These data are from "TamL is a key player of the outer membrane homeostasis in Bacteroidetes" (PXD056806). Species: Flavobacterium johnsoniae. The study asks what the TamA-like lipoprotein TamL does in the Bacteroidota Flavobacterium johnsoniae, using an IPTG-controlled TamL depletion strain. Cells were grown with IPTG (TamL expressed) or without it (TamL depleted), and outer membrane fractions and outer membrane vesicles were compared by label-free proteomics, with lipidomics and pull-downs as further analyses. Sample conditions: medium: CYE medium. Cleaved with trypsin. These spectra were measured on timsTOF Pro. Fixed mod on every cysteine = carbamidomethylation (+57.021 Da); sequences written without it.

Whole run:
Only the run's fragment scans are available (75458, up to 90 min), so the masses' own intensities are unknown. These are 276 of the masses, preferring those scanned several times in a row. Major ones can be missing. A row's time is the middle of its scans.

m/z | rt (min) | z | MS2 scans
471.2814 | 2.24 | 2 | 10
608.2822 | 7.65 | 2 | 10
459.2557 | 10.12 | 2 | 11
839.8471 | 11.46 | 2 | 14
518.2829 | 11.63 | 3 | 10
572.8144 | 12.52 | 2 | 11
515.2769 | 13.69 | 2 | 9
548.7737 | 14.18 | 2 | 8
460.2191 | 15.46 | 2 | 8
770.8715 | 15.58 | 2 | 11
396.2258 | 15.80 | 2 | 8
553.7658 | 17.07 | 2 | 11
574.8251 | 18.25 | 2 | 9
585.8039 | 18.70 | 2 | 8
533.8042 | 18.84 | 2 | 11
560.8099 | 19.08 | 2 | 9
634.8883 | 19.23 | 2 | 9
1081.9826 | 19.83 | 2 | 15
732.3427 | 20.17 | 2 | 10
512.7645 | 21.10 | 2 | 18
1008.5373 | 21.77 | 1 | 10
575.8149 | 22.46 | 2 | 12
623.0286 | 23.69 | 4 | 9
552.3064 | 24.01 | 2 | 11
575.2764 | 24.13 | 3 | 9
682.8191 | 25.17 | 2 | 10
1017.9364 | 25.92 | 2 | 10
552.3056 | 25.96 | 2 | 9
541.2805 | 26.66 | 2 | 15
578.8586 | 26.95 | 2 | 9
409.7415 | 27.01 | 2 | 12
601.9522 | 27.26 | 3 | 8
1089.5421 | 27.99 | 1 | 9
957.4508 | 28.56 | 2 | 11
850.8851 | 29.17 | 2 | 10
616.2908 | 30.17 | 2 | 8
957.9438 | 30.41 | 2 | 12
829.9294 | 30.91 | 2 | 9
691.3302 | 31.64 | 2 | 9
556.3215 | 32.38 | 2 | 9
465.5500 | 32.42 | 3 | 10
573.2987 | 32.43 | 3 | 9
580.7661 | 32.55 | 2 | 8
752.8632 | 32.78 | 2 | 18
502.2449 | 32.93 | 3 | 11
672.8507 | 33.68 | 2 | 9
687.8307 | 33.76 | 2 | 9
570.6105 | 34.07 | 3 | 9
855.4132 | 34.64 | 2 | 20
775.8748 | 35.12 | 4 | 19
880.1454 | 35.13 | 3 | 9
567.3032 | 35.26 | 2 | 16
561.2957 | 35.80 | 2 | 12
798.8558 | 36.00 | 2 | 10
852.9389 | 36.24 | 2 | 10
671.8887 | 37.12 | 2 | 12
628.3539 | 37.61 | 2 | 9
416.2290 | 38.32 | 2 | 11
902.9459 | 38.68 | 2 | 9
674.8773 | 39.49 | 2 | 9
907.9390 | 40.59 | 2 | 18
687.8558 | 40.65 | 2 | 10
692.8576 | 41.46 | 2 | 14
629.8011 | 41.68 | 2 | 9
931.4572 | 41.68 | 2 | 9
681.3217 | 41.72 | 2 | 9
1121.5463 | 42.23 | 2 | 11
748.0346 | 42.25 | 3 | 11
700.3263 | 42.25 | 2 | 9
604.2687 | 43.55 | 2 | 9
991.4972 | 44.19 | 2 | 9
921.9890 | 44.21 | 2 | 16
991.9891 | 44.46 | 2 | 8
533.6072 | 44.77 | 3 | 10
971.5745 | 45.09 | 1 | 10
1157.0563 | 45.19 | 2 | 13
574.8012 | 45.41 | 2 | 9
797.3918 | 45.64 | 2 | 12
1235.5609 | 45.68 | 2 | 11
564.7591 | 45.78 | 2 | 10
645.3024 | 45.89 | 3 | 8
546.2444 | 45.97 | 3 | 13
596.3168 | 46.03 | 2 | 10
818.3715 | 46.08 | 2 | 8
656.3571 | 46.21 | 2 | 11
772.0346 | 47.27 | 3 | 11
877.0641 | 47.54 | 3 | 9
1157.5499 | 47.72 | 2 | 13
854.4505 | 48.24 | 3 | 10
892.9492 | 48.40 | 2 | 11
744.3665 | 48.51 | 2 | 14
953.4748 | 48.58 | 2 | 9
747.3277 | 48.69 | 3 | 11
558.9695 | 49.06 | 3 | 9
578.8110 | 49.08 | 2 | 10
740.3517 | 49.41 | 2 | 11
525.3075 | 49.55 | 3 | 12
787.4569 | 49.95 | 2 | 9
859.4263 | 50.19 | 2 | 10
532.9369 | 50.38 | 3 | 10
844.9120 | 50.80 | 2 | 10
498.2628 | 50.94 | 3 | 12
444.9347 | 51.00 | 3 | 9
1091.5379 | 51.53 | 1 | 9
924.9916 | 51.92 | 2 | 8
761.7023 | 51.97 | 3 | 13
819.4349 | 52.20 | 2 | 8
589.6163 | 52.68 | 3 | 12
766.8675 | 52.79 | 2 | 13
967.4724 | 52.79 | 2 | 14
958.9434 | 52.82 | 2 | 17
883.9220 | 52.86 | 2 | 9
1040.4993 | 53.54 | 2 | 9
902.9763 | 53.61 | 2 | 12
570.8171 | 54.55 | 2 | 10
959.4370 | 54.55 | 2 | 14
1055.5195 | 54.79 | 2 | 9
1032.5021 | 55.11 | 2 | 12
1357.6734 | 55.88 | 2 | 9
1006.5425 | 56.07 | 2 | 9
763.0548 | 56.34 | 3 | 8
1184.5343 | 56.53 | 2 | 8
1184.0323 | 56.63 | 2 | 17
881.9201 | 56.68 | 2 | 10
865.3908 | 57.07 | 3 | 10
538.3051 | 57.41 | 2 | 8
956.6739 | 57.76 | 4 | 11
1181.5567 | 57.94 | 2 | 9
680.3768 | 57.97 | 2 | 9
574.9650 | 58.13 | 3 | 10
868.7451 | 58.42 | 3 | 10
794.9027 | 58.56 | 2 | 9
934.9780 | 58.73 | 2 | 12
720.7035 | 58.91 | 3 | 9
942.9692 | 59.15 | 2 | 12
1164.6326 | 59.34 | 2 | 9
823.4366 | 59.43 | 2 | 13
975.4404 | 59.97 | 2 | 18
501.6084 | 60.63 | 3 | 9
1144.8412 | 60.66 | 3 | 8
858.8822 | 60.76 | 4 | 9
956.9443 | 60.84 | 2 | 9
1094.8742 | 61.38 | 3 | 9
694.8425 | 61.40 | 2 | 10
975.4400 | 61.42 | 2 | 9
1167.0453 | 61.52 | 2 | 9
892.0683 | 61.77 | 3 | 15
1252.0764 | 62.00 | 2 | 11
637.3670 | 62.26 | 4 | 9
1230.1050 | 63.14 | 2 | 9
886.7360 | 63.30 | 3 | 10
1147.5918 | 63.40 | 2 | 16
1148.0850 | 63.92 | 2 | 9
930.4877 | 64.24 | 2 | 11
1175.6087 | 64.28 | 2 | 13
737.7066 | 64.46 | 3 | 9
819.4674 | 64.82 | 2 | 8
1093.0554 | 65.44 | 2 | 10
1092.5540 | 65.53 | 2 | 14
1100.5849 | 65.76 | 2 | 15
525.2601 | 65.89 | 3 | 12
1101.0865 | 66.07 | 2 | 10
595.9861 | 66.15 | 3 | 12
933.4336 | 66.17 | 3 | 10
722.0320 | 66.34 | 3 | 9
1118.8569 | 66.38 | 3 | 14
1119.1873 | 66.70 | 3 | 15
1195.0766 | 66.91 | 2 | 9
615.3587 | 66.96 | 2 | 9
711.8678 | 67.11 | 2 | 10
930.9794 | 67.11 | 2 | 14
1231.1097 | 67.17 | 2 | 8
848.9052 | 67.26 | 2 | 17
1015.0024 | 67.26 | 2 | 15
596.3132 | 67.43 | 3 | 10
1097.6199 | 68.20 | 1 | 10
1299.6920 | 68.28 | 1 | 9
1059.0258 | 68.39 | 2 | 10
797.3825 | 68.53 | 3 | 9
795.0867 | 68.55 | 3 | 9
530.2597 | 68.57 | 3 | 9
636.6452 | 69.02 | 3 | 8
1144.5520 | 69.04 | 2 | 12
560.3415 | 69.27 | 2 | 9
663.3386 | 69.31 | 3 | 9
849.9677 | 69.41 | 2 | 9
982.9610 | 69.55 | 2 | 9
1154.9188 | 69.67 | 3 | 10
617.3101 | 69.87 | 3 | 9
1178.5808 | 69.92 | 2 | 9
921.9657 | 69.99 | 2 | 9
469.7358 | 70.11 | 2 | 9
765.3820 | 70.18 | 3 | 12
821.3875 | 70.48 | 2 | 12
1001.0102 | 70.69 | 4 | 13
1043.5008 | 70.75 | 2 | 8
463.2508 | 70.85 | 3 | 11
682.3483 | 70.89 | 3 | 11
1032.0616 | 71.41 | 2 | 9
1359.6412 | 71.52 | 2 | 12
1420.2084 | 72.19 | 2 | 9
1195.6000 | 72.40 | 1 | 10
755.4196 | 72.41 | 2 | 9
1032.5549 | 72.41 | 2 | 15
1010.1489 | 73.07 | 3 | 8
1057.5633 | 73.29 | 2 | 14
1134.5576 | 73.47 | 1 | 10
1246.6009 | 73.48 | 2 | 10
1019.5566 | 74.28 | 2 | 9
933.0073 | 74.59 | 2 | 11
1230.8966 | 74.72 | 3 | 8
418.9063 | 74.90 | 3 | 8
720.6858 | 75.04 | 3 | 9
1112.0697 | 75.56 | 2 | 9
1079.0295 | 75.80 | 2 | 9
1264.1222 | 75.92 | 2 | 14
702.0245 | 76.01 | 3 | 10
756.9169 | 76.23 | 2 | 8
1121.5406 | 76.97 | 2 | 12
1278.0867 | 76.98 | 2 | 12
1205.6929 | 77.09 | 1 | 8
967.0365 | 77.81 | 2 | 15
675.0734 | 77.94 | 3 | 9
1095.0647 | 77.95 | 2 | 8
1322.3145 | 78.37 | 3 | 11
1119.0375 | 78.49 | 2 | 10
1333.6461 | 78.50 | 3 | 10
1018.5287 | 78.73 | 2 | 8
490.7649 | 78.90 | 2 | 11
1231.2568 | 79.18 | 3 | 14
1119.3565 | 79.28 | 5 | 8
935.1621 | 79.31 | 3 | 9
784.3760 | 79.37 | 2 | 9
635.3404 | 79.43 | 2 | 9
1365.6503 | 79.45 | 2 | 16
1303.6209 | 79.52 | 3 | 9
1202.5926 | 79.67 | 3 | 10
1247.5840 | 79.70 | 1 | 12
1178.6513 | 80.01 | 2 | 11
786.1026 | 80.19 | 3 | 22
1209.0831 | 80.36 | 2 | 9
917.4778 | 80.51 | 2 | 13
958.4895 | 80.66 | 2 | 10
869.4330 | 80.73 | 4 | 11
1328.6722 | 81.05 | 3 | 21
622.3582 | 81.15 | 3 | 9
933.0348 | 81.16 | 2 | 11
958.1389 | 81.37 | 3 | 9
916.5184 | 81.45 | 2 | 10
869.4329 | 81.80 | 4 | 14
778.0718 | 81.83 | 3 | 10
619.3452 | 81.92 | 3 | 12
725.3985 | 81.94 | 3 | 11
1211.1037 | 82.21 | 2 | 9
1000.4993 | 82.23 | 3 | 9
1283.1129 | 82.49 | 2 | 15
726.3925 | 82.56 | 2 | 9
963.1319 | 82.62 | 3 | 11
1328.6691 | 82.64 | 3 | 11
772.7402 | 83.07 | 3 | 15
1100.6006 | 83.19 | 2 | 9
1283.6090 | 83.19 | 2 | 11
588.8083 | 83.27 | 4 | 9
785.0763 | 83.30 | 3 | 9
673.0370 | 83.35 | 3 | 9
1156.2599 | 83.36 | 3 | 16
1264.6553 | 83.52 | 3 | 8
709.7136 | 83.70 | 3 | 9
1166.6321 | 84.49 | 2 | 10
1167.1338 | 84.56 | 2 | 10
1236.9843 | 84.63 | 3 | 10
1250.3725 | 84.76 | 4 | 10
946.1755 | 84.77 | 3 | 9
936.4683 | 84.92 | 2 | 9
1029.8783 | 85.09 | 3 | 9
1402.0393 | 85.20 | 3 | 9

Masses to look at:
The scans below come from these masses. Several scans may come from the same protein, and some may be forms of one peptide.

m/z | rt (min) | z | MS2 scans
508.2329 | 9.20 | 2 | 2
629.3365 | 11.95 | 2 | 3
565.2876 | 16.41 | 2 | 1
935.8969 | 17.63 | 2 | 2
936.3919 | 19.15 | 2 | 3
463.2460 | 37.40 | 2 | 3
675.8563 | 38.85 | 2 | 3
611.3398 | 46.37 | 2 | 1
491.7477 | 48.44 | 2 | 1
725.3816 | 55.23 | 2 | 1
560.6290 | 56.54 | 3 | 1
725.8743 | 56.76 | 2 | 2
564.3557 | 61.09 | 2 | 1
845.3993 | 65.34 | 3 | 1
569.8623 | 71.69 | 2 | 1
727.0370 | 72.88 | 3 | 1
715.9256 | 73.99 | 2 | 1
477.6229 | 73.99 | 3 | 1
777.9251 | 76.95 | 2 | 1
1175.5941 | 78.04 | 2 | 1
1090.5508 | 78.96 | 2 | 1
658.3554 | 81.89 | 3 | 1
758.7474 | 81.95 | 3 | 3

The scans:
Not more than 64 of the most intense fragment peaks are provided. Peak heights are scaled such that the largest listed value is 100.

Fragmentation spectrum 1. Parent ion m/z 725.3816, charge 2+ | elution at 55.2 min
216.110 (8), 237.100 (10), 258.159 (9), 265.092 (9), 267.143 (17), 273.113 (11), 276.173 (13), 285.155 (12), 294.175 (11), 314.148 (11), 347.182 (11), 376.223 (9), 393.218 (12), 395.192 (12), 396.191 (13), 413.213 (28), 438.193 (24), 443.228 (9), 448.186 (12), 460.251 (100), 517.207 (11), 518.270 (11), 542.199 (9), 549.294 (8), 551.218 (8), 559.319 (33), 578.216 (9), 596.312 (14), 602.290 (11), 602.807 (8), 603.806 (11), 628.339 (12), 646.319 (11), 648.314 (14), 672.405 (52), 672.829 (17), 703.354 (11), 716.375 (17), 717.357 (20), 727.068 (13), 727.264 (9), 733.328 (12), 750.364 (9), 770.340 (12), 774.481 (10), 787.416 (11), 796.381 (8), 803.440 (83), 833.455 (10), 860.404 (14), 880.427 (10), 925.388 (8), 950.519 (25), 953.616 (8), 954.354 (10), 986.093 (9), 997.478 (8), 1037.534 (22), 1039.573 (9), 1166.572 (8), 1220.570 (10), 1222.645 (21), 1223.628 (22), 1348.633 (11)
Annotated peaks: y(4) at 460.251 | y(5) at 559.319 | y(6) at 672.405 | y(7) at 803.440 | y(8) at 950.519 | y(9) at 1037.534 | y(11) at 1222.645 | b(3) at 285.155 | b(4) at 413.213 | y(4)-NH3 at 443.228 | y(11)-H2O^2 at 602.807 | b(3)-H2O at 267.143 | b(4)-NH3 at 396.191 | parent-H2O^2 at 716.375 | internal GQQ at 314.148
Likeliest peptide: INGQSFMIVGQQK [99%]
Source protein: Acetyl-coenzyme A carboxylase carboxyl transferase subunit alpha (accA, A5FNY7)

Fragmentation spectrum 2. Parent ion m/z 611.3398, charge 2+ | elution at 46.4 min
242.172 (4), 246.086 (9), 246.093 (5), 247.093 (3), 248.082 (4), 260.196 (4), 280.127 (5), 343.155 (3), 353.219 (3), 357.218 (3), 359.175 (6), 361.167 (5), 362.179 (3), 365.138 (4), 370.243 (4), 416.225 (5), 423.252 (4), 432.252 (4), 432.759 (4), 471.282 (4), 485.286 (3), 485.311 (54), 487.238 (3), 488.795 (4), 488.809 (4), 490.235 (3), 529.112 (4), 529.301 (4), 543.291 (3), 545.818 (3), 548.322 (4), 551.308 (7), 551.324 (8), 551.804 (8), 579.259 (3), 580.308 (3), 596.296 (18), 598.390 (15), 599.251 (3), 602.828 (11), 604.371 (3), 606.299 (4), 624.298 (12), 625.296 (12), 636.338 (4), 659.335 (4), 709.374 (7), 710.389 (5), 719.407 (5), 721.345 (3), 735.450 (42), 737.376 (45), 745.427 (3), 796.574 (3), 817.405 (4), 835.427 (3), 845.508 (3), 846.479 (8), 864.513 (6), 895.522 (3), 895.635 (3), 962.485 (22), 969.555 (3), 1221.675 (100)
Annotated peaks: y(2) at 260.196 | y(4) at 485.311 | y(5) at 598.390 | y(6) at 735.450 | y(7)^2 at 432.252 | y(8)^2 at 488.795 | y(9)^2 at 545.818 | b(2) at 246.093 | b(3) at 359.175 | b(4) at 487.238 | b(5) at 624.298 | b(6) at 737.376 | b(8) at 962.485 | y(3)-H2O at 370.243 | y(7)-NH3 at 846.479 | b(7)-NH3 at 817.405 | a(5) at 596.296 | parent-NH3^2 at 602.828 | parent at 1221.675
Likeliest peptide: MNLQHIPQIK [99%]
Source protein: 3-deoxy-8-phosphooctulonate synthase (SAMN05444388_10462, A0A1M5M6D2)

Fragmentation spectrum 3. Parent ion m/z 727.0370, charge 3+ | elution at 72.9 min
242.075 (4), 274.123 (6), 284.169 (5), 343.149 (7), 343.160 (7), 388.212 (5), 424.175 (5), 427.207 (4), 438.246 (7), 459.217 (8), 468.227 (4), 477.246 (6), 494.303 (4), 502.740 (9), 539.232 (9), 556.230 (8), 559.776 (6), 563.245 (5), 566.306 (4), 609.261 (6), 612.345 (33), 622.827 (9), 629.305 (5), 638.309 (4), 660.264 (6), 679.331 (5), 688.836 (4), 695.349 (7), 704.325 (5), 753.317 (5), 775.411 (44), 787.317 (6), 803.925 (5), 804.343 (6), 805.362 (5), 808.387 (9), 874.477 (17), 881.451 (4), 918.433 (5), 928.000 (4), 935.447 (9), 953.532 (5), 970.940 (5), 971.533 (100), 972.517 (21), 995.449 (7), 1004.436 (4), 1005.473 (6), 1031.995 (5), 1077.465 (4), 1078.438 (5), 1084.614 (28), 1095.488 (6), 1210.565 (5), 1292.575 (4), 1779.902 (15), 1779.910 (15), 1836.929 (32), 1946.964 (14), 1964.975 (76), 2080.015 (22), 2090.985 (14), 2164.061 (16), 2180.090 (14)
Annotated peaks: y(2) at 284.169 | y(6) at 612.345 | y(7) at 775.411 | y(7)^2 at 388.212 | y(8) at 874.477 | y(9) at 971.533 | y(10) at 1084.614 | y(11)^2 at 622.827 | y(16) at 1779.910 | y(17) at 1836.929 | y(19) at 2080.015 | b(3) at 343.160 | b(9) at 935.447 | b(10) at 1095.488 | y(9)-H2O at 953.532 | y(16)-H2O^2 at 881.451 | y(19)-NH3^2 at 1031.995 | b(6)-H2O at 556.230 | b(8)-H2O at 804.343 | b(9)-NH3 at 918.433 | b(10)-H2O at 1077.465 | b(10)-NH3 at 1078.438 | internal LC at 274.123
Likeliest peptide: VNEGSSFTLCLPVYGSAIHK [99%]
Source protein: histidine kinase (Fjoh_3354, A5FEK4)

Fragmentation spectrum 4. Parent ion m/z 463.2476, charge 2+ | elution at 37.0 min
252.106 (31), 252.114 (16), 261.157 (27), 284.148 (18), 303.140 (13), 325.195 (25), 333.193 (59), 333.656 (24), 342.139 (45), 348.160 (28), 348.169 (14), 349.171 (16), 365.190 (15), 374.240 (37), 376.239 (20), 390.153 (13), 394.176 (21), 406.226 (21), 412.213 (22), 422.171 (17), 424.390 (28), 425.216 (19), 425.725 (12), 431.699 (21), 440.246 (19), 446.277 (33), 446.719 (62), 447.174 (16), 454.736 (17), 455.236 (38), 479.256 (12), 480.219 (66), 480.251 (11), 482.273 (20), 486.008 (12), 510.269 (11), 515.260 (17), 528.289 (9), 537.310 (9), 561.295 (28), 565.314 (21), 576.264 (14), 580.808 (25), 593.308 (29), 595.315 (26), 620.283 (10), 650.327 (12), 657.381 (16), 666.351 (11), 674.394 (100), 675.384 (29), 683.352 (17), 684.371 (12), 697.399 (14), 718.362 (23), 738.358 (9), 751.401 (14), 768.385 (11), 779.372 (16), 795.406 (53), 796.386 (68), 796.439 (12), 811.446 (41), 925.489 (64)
Annotated peaks: y(2) at 333.193 | y(3) at 446.277 | y(4) at 561.295 | y(5) at 674.394 | y(6) at 811.446 | y(6)^2 at 406.226 | b(2) at 252.106 | b(3) at 365.190 | b(4) at 480.219 | b(5) at 593.308 | b(6) at 779.372 | b(3)-NH3 at 348.169 | parent-NH3^2 at 454.736 | parent at 925.489
Likeliest peptide: NHLDLWK [99%]
Source protein: Phosphodiesterase (Fjoh_0351, A5FN29)

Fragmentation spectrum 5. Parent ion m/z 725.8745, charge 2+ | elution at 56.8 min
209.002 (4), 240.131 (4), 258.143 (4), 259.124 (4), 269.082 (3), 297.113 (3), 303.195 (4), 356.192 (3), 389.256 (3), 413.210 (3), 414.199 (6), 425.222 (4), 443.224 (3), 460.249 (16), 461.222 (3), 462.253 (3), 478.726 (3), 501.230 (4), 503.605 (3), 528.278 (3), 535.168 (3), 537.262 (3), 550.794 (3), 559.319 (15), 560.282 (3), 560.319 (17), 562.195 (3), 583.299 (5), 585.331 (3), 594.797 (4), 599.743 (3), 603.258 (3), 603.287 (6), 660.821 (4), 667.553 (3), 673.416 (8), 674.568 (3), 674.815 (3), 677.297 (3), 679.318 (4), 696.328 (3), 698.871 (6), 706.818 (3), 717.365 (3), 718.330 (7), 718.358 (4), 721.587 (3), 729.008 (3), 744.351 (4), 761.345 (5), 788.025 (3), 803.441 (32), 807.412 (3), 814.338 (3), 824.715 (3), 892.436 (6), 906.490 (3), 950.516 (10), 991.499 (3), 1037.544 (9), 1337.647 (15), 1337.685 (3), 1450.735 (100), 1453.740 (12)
Against scan 1, this peptide measures about 0.99 Da heavier. The peaks in common include scan 1's y(4), y(5), y(7), y(8) and y(9). Moved by the same mass: that scan's b(4) to 414.199.
Annotated peaks: y(4) at 460.249 | y(5) at 559.319 | y(7) at 803.441 | y(8) at 950.516 | y(9) at 1037.544 | y(10)^2 at 583.299 | y(12) at 1337.647 | b(4) at 414.199 | b(5) at 501.230 | b(8) at 892.436 | b(9) at 991.499 | y(4)-NH3 at 443.224 | y(12)-NH3^2 at 660.821 | a(3) at 258.143 | parent-NH3^2 at 717.365 | parent at 1450.735
Likeliest peptide: IN[Deamidated]GQSFMIVGQQK [95%]
Source protein: Acetyl-coenzyme A carboxylase carboxyl transferase subunit alpha (accA, A5FNY7)

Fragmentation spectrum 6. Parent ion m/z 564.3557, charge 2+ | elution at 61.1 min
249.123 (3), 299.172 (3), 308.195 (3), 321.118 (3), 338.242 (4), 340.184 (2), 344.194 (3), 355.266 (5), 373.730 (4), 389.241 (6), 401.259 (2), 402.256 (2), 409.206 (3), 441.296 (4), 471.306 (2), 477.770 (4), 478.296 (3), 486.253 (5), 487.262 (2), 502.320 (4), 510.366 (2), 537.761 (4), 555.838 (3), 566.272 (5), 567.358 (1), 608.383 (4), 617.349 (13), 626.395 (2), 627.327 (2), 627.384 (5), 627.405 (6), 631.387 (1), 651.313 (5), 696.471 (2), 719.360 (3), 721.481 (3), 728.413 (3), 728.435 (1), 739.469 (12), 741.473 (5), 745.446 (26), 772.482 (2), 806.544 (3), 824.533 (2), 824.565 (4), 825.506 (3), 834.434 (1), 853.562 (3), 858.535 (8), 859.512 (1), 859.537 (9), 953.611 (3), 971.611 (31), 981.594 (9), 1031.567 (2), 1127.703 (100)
Annotated peaks: y(3) at 389.241 | y(4) at 502.320 | y(5) at 617.349 | y(6) at 745.446 | y(7) at 858.535 | y(8) at 971.611 | b(6) at 626.395 | b(7) at 739.469 | b(9) at 981.594 | y(6)-NH3 at 728.413 | y(8)-H2O at 953.611 | b(6)-H2O at 608.383 | parent-NH3^2 at 555.838 | parent at 1127.703 | y(7) iso1 at 859.537
Likeliest peptide: GVLLKDILEK [99%]
Source protein: Fjo12 (fjo12, Q9RB40)

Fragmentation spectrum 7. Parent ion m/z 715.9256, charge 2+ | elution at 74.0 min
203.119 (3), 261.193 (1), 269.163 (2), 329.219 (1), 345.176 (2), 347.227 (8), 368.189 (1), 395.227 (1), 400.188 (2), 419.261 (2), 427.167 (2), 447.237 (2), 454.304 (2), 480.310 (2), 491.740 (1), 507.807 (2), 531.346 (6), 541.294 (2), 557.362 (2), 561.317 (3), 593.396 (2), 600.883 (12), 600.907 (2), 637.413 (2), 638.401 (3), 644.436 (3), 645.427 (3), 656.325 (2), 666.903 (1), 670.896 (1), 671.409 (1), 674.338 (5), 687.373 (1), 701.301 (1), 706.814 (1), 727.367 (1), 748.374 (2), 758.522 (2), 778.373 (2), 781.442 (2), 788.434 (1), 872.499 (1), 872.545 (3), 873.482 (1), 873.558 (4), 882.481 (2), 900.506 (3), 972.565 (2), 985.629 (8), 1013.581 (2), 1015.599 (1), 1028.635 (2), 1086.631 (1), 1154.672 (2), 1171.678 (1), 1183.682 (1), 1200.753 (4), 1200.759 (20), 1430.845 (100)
Annotated peaks: y(3) at 347.227 | y(5) at 531.346 | y(6) at 644.436 | y(8) at 872.545 | y(9) at 985.629 | y(10)^2 at 557.362 | y(11) at 1200.759 | y(11)^2 at 600.883 | b(6) at 674.338 | b(8) at 900.506 | b(9) at 1013.581 | y(3)-H2O at 329.219 | b(5)-H2O at 541.294 | b(6)-H2O at 656.325 | b(8)-H2O at 882.481 | parent at 1430.845 | internal ESK at 345.176
Likeliest peptide: TESKLDLILASLK [99%]
Source protein: MscS Mechanosensitive ion channel (Fjoh_2049, A5FI89)

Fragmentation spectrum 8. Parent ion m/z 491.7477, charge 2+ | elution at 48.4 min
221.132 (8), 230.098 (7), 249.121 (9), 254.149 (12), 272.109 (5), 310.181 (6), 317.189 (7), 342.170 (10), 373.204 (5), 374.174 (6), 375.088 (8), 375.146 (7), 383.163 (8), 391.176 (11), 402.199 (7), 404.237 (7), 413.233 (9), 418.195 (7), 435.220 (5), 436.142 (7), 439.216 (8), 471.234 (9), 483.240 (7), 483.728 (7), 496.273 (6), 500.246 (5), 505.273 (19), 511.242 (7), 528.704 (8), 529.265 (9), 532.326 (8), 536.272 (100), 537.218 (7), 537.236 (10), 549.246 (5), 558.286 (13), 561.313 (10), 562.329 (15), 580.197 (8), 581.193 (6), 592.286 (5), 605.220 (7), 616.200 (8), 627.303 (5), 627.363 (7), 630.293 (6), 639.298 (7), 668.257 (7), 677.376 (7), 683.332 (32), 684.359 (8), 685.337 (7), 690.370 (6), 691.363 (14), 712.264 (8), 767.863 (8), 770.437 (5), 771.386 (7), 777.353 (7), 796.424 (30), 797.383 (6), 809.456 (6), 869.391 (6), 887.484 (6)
Annotated peaks: y(2) at 310.181 | y(3) at 439.216 | y(4) at 536.272 | y(5) at 683.332 | y(5)^2 at 342.170 | y(6) at 796.424 | parent-NH3^2 at 483.240 | internal FPEY at 537.236
Likeliest peptide: GELFPEYK [98%]
Source protein: Glycosyltransferase family 4 (Fjoh_1038, A5FL46)

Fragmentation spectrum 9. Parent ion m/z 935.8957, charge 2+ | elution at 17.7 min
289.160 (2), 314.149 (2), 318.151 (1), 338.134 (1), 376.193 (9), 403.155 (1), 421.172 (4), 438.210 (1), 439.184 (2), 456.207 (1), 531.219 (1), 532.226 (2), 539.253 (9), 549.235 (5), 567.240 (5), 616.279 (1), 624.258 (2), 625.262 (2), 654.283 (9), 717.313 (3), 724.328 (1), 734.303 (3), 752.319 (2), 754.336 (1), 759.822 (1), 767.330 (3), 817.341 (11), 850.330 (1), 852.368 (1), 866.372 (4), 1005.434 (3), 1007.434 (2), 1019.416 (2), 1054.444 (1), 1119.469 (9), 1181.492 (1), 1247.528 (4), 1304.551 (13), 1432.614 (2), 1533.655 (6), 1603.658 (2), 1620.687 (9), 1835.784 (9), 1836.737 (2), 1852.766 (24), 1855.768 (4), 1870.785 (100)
Annotated peaks: y(2) at 289.160 | y(3) at 376.193 | y(4) at 539.253 | y(5) at 654.283 | y(6) at 817.341 | y(8) at 1005.434 | y(9) at 1119.469 | y(10) at 1247.528 | y(11) at 1304.551 | y(12) at 1432.614 | y(13) at 1533.655 | y(13)^2 at 767.330 | y(14) at 1620.687 | b(3) at 338.134 | b(4) at 439.184 | b(5) at 567.240 | b(6) at 624.258 | b(7) at 752.319 | b(10) at 1054.444 | y(14)-NH3 at 1603.658 | b(4)-H2O at 421.172 | b(5)-H2O at 549.235 | b(7)-H2O at 734.303 | a(7) at 724.328 | parent at 1870.785
Likeliest peptide: SYSTQGQNSTYDYSNR [99%]
Source protein: Vitellogenin II (SAMN05444388_102518, A0A1M5JG88)

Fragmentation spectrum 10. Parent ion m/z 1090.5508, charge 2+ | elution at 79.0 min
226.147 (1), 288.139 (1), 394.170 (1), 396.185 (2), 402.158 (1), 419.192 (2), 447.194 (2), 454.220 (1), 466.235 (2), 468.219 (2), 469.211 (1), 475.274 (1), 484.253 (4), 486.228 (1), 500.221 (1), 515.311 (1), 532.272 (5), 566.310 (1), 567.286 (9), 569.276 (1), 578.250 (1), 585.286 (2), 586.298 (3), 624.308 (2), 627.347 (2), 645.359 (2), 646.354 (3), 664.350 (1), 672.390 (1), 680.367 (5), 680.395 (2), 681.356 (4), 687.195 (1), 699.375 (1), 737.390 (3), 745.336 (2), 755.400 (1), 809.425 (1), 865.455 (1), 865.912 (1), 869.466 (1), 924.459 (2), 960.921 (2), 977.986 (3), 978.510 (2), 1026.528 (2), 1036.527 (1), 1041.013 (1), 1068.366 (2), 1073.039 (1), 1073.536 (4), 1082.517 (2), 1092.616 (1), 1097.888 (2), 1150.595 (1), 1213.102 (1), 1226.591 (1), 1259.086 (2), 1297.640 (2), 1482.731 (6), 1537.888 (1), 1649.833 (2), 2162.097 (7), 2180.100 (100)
Annotated peaks: y(3) at 419.192 | y(4) at 532.272 | y(5) at 645.359 | y(8) at 1036.527 | y(9) at 1150.595 | y(10) at 1297.640 | y(12) at 1482.731 | y(18)^2 at 1026.528 | b(6) at 484.253 | b(9) at 755.400 | y(3)-NH3 at 402.158 | y(5)-H2O at 627.347 | b(5)-NH3 at 396.185 | b(6)-H2O at 466.235 | b(7)-H2O at 567.286 | b(8)-H2O at 680.367 | b(8)-NH3 at 681.356 | b(9)-H2O at 737.390 | b(10)-H2O at 865.455 | parent at 2180.100
Likeliest peptide: AGVANATIGQFNIDYILDER [99%]
Source protein: Starch-binding associating with outer membrane (SAMN05444388_1079, A0A1M5QF66)

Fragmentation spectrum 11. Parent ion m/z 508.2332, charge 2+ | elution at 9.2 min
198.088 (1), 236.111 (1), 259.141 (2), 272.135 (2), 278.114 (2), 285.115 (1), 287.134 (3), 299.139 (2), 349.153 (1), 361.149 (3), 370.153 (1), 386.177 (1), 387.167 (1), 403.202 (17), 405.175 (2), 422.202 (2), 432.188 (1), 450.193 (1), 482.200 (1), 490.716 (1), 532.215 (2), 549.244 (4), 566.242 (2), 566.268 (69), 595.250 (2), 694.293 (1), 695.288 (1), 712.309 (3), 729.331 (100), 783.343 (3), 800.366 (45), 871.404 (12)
Annotated peaks: y(3) at 403.202 | y(4) at 566.268 | y(5) at 729.331 | y(6) at 800.366 | y(7) at 871.404 | b(4) at 287.134 | b(5) at 450.193 | y(2)-NH3 at 272.135 | y(3)-NH3 at 386.177 | y(4)-NH3 at 549.244 | y(5)-NH3 at 712.309 | y(6)-NH3 at 783.343 | b(3)-H2O at 198.088 | b(5)-H2O at 432.188 | b(6)-H2O at 595.250 | a(4) at 259.141 | a(5) at 422.202 | internal YN at 278.114
Likeliest peptide: GSAAYYNNR [99%]
Source protein: Vitellogenin II (SAMN05444388_102518, A0A1M5JG88)

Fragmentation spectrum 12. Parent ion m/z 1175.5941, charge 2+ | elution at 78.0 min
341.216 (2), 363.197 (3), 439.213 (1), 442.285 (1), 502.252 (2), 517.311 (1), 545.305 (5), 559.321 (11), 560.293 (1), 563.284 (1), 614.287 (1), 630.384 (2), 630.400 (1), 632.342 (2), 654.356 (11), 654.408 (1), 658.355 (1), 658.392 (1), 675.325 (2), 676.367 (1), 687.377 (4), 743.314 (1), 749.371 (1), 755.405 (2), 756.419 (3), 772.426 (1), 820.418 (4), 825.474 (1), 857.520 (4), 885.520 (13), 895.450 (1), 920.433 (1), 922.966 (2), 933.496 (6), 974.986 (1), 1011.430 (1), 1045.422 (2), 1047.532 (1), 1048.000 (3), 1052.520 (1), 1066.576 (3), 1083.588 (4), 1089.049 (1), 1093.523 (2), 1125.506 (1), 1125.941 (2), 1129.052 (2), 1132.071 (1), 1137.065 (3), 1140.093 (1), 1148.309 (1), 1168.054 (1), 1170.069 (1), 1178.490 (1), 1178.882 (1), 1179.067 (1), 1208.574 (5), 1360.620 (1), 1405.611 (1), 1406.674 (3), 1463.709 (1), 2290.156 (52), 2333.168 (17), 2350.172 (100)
Annotated peaks: y(4) at 442.285 | y(6) at 654.356 | y(7) at 755.405 | b(6) at 563.284 | b(7) at 676.367 | b(9) at 820.418 | b(10) at 933.496 | b(7)-H2O at 658.355 | b(15)-H2O at 1463.709 | parent at 2350.172
Likeliest peptide: GLFSSALSGIGTFENNTPDGPIR [90%]
Source protein: Periplasmic ligand-binding sensor protein (Fjoh_0707, A5FM32)

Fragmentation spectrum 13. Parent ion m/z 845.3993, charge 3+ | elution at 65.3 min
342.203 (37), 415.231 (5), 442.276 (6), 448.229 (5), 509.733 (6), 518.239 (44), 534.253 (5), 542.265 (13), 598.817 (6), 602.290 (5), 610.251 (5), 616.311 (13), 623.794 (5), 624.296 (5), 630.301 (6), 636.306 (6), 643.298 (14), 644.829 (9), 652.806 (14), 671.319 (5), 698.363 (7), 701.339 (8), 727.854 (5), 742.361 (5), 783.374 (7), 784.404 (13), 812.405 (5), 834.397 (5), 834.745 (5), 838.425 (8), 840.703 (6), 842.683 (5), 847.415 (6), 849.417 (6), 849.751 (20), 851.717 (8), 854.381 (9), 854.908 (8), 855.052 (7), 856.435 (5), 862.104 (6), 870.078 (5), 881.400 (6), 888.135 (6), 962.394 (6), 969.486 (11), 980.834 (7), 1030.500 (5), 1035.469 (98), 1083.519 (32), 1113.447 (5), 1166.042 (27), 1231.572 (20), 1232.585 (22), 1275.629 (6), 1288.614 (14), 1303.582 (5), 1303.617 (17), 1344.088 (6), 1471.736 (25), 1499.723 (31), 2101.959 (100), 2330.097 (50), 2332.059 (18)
Annotated peaks: y(8) at 881.400 | y(10) at 1035.469 | y(10)^2 at 518.239 | y(12) at 1231.572 | y(12)^2 at 616.311 | y(13) at 1288.614 | y(15)^2 at 783.374 | b(6) at 671.319 | b(7) at 784.404 | b(9) at 969.486 | b(10) at 1083.519 | b(10)^2 at 542.265 | b(11)^2 at 623.794 | b(12) at 1303.617 | b(14) at 1499.723 | b(22)^2 at 1166.042 | y(10)-NH3^2 at 509.733 | y(13)-NH3^2 at 636.306 | b(12)-H2O^2 at 643.298 | a(14) at 1471.736 | b(11)^2 iso1 at 624.296 | y(12) iso1 at 1232.585
Likeliest peptide: GITHFDLANNYGPVPGSAEENFGK [90%]
Source protein: L-glyceraldehyde 3-phosphate reductase (SAMN05444388_102538, A0A1M5JHH8)

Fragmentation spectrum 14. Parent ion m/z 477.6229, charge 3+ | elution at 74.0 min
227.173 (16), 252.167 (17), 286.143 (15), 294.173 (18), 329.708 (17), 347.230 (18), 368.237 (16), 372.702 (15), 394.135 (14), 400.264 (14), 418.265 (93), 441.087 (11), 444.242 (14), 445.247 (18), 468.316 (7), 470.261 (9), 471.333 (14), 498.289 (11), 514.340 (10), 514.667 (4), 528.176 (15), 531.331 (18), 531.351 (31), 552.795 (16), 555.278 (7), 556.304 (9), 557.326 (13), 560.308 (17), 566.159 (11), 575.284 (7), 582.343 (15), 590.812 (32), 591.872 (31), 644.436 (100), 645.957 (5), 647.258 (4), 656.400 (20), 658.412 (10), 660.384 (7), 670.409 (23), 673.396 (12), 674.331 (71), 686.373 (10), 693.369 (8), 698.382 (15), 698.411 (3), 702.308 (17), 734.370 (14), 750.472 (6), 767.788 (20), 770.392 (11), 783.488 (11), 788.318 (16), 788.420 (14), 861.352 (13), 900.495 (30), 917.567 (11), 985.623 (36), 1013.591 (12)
Same neutral mass as scan 7, at another charge and at about the same time. The peaks in common include scan 7's b(6), b(8), b(9), y(3), y(5), y(6) and y(9).
Annotated peaks: y(3) at 347.230 | y(4) at 418.265 | y(5) at 531.351 | y(6) at 644.436 | y(9) at 985.623 | b(6) at 674.331 | b(8) at 900.495 | b(9) at 1013.591 | y(11)-H2O^2 at 591.872 | y(12)-H2O^2 at 656.400 | b(7)-NH3 at 770.392 | b(9)-H2O^2 at 498.289 | internal SKLD at 444.242
Likeliest peptide: TESKLDLILASLK [99%]
Source protein: MscS Mechanosensitive ion channel (Fjoh_2049, A5FI89)

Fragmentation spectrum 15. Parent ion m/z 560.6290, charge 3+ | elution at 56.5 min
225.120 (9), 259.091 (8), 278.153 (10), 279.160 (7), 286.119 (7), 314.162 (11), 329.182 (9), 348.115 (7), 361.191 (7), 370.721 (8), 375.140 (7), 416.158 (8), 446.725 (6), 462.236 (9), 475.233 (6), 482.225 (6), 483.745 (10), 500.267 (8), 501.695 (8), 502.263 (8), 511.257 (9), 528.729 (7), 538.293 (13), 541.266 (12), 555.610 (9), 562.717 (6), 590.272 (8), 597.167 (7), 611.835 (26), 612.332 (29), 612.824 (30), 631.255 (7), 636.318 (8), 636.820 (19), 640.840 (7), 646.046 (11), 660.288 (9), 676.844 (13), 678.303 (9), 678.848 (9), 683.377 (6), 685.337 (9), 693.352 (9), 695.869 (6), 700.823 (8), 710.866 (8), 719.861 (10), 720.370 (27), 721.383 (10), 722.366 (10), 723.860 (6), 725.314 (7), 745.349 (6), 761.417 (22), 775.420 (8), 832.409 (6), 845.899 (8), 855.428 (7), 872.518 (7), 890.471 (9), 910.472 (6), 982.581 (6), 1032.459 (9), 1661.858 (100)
Annotated peaks: y(2) at 278.153 | y(6) at 761.417 | y(7) at 890.471 | y(9)^2 at 538.293 | y(10)^2 at 611.835 | y(12)^2 at 719.861 | b(3) at 329.182 | y(4)-NH3 at 502.263 | y(12)-H2O^2 at 710.866 | b(2)-NH3 at 225.120 | b(11)-H2O^2 at 636.318 | b(11)-NH3^2 at 636.820 | b(12)-NH3^2 at 693.352 | internal EFGK at 462.236 | internal KEEI at 500.267 | y(10)^2 iso1 at 612.332
Likeliest peptide: QISEFGKEEIQIMK [99%]
Source protein: Glycosyltransferase family 4 (Fjoh_1038, A5FL46)

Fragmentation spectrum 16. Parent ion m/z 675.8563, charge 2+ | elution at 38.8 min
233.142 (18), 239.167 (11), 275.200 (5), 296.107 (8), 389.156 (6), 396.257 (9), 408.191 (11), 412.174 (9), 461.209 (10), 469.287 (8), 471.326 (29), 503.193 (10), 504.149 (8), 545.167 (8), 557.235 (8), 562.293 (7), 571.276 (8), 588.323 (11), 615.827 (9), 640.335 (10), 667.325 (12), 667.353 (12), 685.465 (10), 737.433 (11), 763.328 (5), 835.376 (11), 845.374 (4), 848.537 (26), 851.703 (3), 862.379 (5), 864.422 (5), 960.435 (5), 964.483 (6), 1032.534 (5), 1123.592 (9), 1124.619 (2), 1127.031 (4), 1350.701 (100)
Annotated peaks: y(4) at 471.326 | y(6) at 685.465 | y(7) at 848.537 | y(9) at 1123.592 | y(9)^2 at 562.293 | b(4) at 503.193 | b(7)-H2O at 862.379 | parent-NH3^2 at 667.353
Likeliest peptide: NLDCYTIPVKK [90%]
Source protein: Starch-binding associating with outer membrane (SAMN05444388_1079, A0A1M5QF66)

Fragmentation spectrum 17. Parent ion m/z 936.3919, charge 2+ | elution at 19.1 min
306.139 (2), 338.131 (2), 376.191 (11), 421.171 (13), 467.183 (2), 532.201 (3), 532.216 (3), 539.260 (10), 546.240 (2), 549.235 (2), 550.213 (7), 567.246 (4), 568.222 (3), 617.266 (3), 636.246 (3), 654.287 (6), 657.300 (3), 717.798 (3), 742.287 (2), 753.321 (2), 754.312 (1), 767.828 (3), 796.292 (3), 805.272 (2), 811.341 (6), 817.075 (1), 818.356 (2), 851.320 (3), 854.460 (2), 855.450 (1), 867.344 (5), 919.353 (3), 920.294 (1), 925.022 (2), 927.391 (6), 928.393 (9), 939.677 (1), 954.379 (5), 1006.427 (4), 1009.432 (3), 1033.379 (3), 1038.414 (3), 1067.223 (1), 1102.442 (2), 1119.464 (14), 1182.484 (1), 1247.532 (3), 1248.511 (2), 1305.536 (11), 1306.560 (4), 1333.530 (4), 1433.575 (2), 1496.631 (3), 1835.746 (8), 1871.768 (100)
Relative to scan 9, this peptide measures about 0.99 Da heavier. The peaks in common include scan 9's b(3), b(5), y(3), y(4), y(5) and y(9). Moved by the same mass, divided by the ion's charge: that scan's y(10) to 1248.511, y(11) to 1305.536, y(13)^2 to 767.828.
Annotated peaks: y(3) at 376.191 | y(4) at 539.260 | y(5) at 654.287 | y(9) at 1119.464 | y(10) at 1248.511 | y(11) at 1305.536 | y(12) at 1433.575 | y(13)^2 at 767.828 | y(14)^2 at 811.341 | b(3) at 338.131 | b(5) at 567.246 | b(8) at 867.344 | b(9) at 954.379 | b(12) at 1333.530 | y(9)-NH3 at 1102.442 | b(4)-H2O at 421.171 | b(5)-H2O at 549.235 | b(5)-NH3 at 550.213 | b(10)-NH3 at 1038.414 | parent-H2O^2 at 927.391 | parent at 1871.768
Likeliest peptide: SYSTQGQ[Deamidated]NSTYDYSNR [95%]
Source protein: Vitellogenin II (SAMN05444388_102518, A0A1M5JG88)

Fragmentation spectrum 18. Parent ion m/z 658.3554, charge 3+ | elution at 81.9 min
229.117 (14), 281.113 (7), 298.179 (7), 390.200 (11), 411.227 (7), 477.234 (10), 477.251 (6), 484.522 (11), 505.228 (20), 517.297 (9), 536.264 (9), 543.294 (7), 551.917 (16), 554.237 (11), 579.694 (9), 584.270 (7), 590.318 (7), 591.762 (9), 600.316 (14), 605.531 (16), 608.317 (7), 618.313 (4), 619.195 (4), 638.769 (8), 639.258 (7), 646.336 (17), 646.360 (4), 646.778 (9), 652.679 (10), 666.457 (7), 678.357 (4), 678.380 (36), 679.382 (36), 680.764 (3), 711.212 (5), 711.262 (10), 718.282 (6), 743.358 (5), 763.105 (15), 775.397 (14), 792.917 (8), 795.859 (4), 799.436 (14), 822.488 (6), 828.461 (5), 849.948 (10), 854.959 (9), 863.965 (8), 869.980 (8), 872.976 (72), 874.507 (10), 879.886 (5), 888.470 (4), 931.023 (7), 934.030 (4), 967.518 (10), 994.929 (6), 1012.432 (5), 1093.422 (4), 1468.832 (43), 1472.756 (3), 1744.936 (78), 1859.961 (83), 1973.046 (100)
Annotated peaks: y(4) at 517.297 | y(5) at 646.336 | y(6) at 775.397 | y(7) at 888.470 | y(11)^2 at 678.380 | y(12) at 1468.832 | y(13)^2 at 799.436 | y(14) at 1744.936 | y(14)^2 at 872.976 | y(15) at 1859.961 | b(2) at 229.117 | b(4) at 505.228 | b(5) at 618.313 | b(7) at 828.461 | b(9)^2 at 543.294 | b(13)^2 at 792.917 | y(14)-H2O^2 at 863.965 | a(4) at 477.234 | a(5) at 590.318 | parent-NH3^3 at 652.679 | parent at 1973.046 | internal FEL at 390.200
Likeliest peptide: LDFELPIKELEEQLEK [99%]
Source protein: Acetyl-coenzyme A carboxylase carboxyl transferase subunit alpha (accA, A5FNY7)

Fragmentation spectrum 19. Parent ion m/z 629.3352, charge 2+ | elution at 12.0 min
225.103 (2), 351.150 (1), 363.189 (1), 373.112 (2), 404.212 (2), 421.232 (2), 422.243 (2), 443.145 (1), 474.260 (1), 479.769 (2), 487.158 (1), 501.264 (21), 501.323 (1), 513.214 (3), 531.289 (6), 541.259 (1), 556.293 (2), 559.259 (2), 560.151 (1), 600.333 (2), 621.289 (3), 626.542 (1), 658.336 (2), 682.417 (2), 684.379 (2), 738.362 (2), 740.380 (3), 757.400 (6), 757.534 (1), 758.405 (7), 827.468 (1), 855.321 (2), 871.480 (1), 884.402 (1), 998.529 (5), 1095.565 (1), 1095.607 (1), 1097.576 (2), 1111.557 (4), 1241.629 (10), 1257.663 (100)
Annotated peaks: y(3) at 404.212 | y(4) at 501.264 | y(5) at 600.333 | y(7) at 827.468 | y(9) at 998.529 | b(5) at 559.259 | b(6) at 658.336 | b(7) at 757.400 | b(10) at 1111.557 | b(5)-H2O at 541.259 | b(7)-NH3 at 740.380 | parent at 1257.663
Likeliest peptide: KMNGQVVPQEK [99%]
Source protein: Nitroreductase (SAMN05444388_11470, A0A1M5UNL2)

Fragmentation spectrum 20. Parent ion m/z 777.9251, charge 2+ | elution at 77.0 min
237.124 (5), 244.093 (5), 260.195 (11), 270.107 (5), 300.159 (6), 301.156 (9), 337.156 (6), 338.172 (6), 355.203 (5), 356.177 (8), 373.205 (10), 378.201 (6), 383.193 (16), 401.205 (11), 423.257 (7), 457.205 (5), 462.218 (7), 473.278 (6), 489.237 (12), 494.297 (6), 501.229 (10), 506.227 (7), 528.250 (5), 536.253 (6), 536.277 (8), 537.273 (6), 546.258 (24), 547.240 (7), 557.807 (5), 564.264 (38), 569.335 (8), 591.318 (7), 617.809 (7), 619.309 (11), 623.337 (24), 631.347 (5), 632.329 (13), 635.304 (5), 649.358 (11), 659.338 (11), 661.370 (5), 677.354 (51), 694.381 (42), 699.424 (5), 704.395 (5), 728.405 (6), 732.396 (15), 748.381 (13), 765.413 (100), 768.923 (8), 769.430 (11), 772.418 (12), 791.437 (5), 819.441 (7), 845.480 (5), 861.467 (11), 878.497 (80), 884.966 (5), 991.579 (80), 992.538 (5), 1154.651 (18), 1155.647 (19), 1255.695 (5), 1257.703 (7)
Annotated peaks: y(2) at 260.195 | y(3) at 423.257 | y(4) at 494.297 | y(5) at 623.337 | y(6) at 694.381 | y(7) at 765.413 | y(8) at 878.497 | y(9) at 991.579 | y(10) at 1154.651 | y(11) at 1255.695 | b(3) at 300.159 | b(4) at 401.205 | b(5) at 564.264 | b(6) at 677.354 | b(8) at 861.467 | y(7)-NH3 at 748.381 | b(4)-H2O at 383.193 | b(5)-H2O at 546.258 | b(6)-H2O at 659.338 | b(7)-H2O at 772.418 | a(4) at 373.205 | a(6) at 649.358 | parent-H2O^2 at 768.923 | internal TYL at 378.201 | parent-H2O^2 iso1 at 769.430 | y(10) iso1 at 1155.647
Likeliest peptide: LGETYLIAAEAYLK [99%]
Source protein: Starch-binding associating with outer membrane (SAMN05444388_1079, A0A1M5QF66)

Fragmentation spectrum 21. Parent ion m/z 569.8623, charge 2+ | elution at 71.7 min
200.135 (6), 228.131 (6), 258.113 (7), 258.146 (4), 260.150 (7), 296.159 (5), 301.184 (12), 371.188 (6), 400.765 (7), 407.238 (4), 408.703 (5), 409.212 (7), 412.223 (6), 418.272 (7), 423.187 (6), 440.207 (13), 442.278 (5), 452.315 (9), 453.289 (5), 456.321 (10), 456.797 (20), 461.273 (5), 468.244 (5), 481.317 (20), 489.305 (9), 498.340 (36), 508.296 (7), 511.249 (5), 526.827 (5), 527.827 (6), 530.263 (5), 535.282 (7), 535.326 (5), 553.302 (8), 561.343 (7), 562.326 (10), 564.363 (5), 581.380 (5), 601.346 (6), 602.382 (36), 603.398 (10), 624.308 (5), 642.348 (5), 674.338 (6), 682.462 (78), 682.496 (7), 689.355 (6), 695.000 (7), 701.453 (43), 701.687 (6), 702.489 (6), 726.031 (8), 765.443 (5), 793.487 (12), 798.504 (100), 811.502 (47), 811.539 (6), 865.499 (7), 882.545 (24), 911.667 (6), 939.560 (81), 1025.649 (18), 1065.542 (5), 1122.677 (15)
Annotated peaks: y(4) at 418.272 | y(5) at 489.305 | y(6) at 602.382 | y(7) at 701.453 | y(8) at 798.504 | y(10) at 1025.649 | b(2) at 228.131 | y(3)-H2O at 301.184 | a(2) at 200.135 | parent-NH3^2 at 561.343
Likeliest peptide: LNLPVIAVTAK [99%]
Source protein: histidine kinase (Fjoh_3354, A5FEK4)

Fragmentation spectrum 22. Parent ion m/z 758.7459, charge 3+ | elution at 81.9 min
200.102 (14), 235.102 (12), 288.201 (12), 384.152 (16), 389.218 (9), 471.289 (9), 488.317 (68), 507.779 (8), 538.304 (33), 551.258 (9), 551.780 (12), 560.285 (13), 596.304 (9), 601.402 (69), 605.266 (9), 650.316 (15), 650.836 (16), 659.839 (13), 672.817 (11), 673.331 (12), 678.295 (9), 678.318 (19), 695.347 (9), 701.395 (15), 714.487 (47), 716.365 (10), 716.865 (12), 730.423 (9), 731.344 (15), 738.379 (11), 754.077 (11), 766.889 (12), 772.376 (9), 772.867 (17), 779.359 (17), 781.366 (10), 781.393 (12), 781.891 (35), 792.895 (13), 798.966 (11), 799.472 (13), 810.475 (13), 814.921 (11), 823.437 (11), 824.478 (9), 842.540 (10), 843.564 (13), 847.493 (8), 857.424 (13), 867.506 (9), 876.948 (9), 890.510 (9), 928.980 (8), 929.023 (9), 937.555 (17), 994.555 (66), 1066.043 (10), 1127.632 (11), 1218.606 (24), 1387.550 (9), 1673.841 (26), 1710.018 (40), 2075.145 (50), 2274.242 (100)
Annotated peaks: y(2) at 288.201 | y(4) at 488.317 | y(5) at 601.402 | y(6) at 714.487 | y(7) at 842.540 | y(14)^2 at 798.966 | y(15) at 1710.018 | y(17)^2 at 994.555 | y(18) at 2075.145 | b(3) at 200.102 | b(7) at 678.318 | b(8) at 779.359 | b(12) at 1218.606 | b(14)^2 at 716.865 | b(16) at 1673.841 | y(4)-NH3 at 471.289 | b(5)-H2O at 384.152 | b(13)-NH3^2 at 650.836 | b(15)-NH3^2 at 772.376 | b(18)-NH3^2 at 928.980 | a(7) at 650.316 | parent at 2274.242 | y(14)^2 iso1 at 799.472
Likeliest peptide: AGASDYITKPVDVDQLLSLLR [99%]
Source protein: histidine kinase (Fjoh_3354, A5FEK4)

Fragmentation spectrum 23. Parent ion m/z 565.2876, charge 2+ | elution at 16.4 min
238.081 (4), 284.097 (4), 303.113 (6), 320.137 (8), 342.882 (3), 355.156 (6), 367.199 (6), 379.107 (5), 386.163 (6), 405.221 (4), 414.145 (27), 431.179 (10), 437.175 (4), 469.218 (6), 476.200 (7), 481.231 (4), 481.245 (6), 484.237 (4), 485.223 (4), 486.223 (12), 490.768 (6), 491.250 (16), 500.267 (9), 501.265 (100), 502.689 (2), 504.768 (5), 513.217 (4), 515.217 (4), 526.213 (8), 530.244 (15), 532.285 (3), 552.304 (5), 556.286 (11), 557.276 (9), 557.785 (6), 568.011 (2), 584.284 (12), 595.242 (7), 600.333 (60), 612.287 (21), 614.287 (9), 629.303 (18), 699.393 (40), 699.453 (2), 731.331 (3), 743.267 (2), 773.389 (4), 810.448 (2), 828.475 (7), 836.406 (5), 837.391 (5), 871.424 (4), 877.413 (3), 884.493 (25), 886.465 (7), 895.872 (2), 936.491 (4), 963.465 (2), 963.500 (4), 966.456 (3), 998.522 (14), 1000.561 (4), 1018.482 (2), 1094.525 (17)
Compared with scan 19, the neutral mass is about 128.10 Da lighter. The peaks in common include scan 19's y(4), y(5) and y(9). Shifted by that mass: scan 19's b(6) to 530.244 (b(5) here), b(7) to 629.303 (b(6) here).
Annotated peaks: y(4) at 501.265 | y(5) at 600.333 | y(6) at 699.393 | y(8) at 884.493 | y(9) at 998.522 | b(3) at 303.113 | b(4) at 431.179 | b(5) at 530.244 | b(6) at 629.303 | y(4)-NH3 at 484.237 | y(7)-NH3 at 810.448 | y(7)-H2O^2 at 405.221 | y(9)-H2O^2 at 490.768 | y(9)-NH3^2 at 491.250 | b(4)-NH3 at 414.145 | b(5)-NH3 at 513.217 | b(6)-NH3 at 612.287 | b(8)-H2O at 836.406 | b(8)-NH3 at 837.391 | parent-H2O^2 at 556.286
Likeliest peptide: MNGQVVPQEK [99%]
Source protein: Nitroreductase (SAMN05444388_11470, A0A1M5UNL2)

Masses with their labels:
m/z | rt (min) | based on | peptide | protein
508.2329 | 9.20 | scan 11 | GSAAYYNNR | Vitellogenin II (A0A1M5JG88)
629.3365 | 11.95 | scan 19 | KMNGQVVPQEK | Nitroreductase (A0A1M5UNL2)
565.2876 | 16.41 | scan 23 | MNGQVVPQEK | Nitroreductase (A0A1M5UNL2)
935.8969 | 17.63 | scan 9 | SYSTQGQNSTYDYSNR | Vitellogenin II (A0A1M5JG88)
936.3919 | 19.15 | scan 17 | SYSTQGQ[Deamidated]NSTYDYSNR | Vitellogenin II (A0A1M5JG88)
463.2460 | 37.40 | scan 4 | NHLDLWK | Phosphodiesterase (A5FN29)
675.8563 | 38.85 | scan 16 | NLDCYTIPVKK | Starch-binding associating with outer membrane (A0A1M5QF66)
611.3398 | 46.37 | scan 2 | MNLQHIPQIK | 3-deoxy-8-phosphooctulonate synthase (A0A1M5M6D2)
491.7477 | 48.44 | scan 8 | GELFPEYK | Glycosyltransferase family 4 (A5FL46)
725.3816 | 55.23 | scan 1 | INGQSFMIVGQQK | accA
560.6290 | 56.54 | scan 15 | QISEFGKEEIQIMK | Glycosyltransferase family 4 (A5FL46)
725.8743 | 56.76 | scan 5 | IN[Deamidated]GQSFMIVGQQK | accA
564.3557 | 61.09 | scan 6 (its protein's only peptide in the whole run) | GVLLKDILEK | fjo12 (rests on one peptide)
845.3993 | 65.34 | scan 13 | GITHFDLANNYGPVPGSAEENFGK | L-glyceraldehyde 3-phosphate reductase (A0A1M5JHH8)
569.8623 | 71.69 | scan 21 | LNLPVIAVTAK | histidine kinase (A5FEK4)
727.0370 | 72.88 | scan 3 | VNEGSSFTLCLPVYGSAIHK | histidine kinase (A5FEK4)
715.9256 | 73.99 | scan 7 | TESKLDLILASLK | MscS Mechanosensitive ion channel (A5FI89)
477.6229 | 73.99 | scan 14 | TESKLDLILASLK | MscS Mechanosensitive ion channel (A5FI89)
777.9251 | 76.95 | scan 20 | LGETYLIAAEAYLK | Starch-binding associating with outer membrane (A0A1M5QF66)
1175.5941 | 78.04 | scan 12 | GLFSSALSGIGTFENNTPDGPIR | Periplasmic ligand-binding sensor protein (A5FM32)
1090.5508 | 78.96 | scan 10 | AGVANATIGQFNIDYILDER | Starch-binding associating with outer membrane (A0A1M5QF66)
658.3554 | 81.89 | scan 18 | LDFELPIKELEEQLEK | accA
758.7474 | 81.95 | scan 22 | AGASDYITKPVDVDQLLSLLR | histidine kinase (A5FEK4)

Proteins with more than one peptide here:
- Scans 1, 5 and 18: 2 peptides of Acetyl-coenzyme A carboxylase carboxyl transferase subunit alpha (accA, A5FNY7). These scans cover residues 4-19 and 104-116 of its 317 residues.
- Scans 3, 21 and 22: 3 peptides of histidine kinase (Fjoh_3354, A5FEK4). These scans cover residues 732-751, 1140-1150 and 1162-1182 of its 1189 residues.
- Scans 8 and 15: 2 peptides of Glycosyltransferase family 4 (Fjoh_1038, A5FL46). These scans cover residues 48-55 and 356-369 of its 395 residues.
- Scans 9, 11 and 17: 2 peptides of Vitellogenin II (SAMN05444388_102518, A0A1M5JG88). These scans cover residues 188-196 and 268-283 of its 343 residues.
- Scans 10, 16 and 20: 3 peptides of Starch-binding associating with outer membrane (SAMN05444388_1079, A0A1M5QF66). These scans cover residues 398-408, 433-446 and 464-483 of its 551 residues.
- Scans 19 and 23: 2 peptides of Nitroreductase (SAMN05444388_11470, A0A1M5UNL2). These scans cover residues 15-25 of its 210 residues.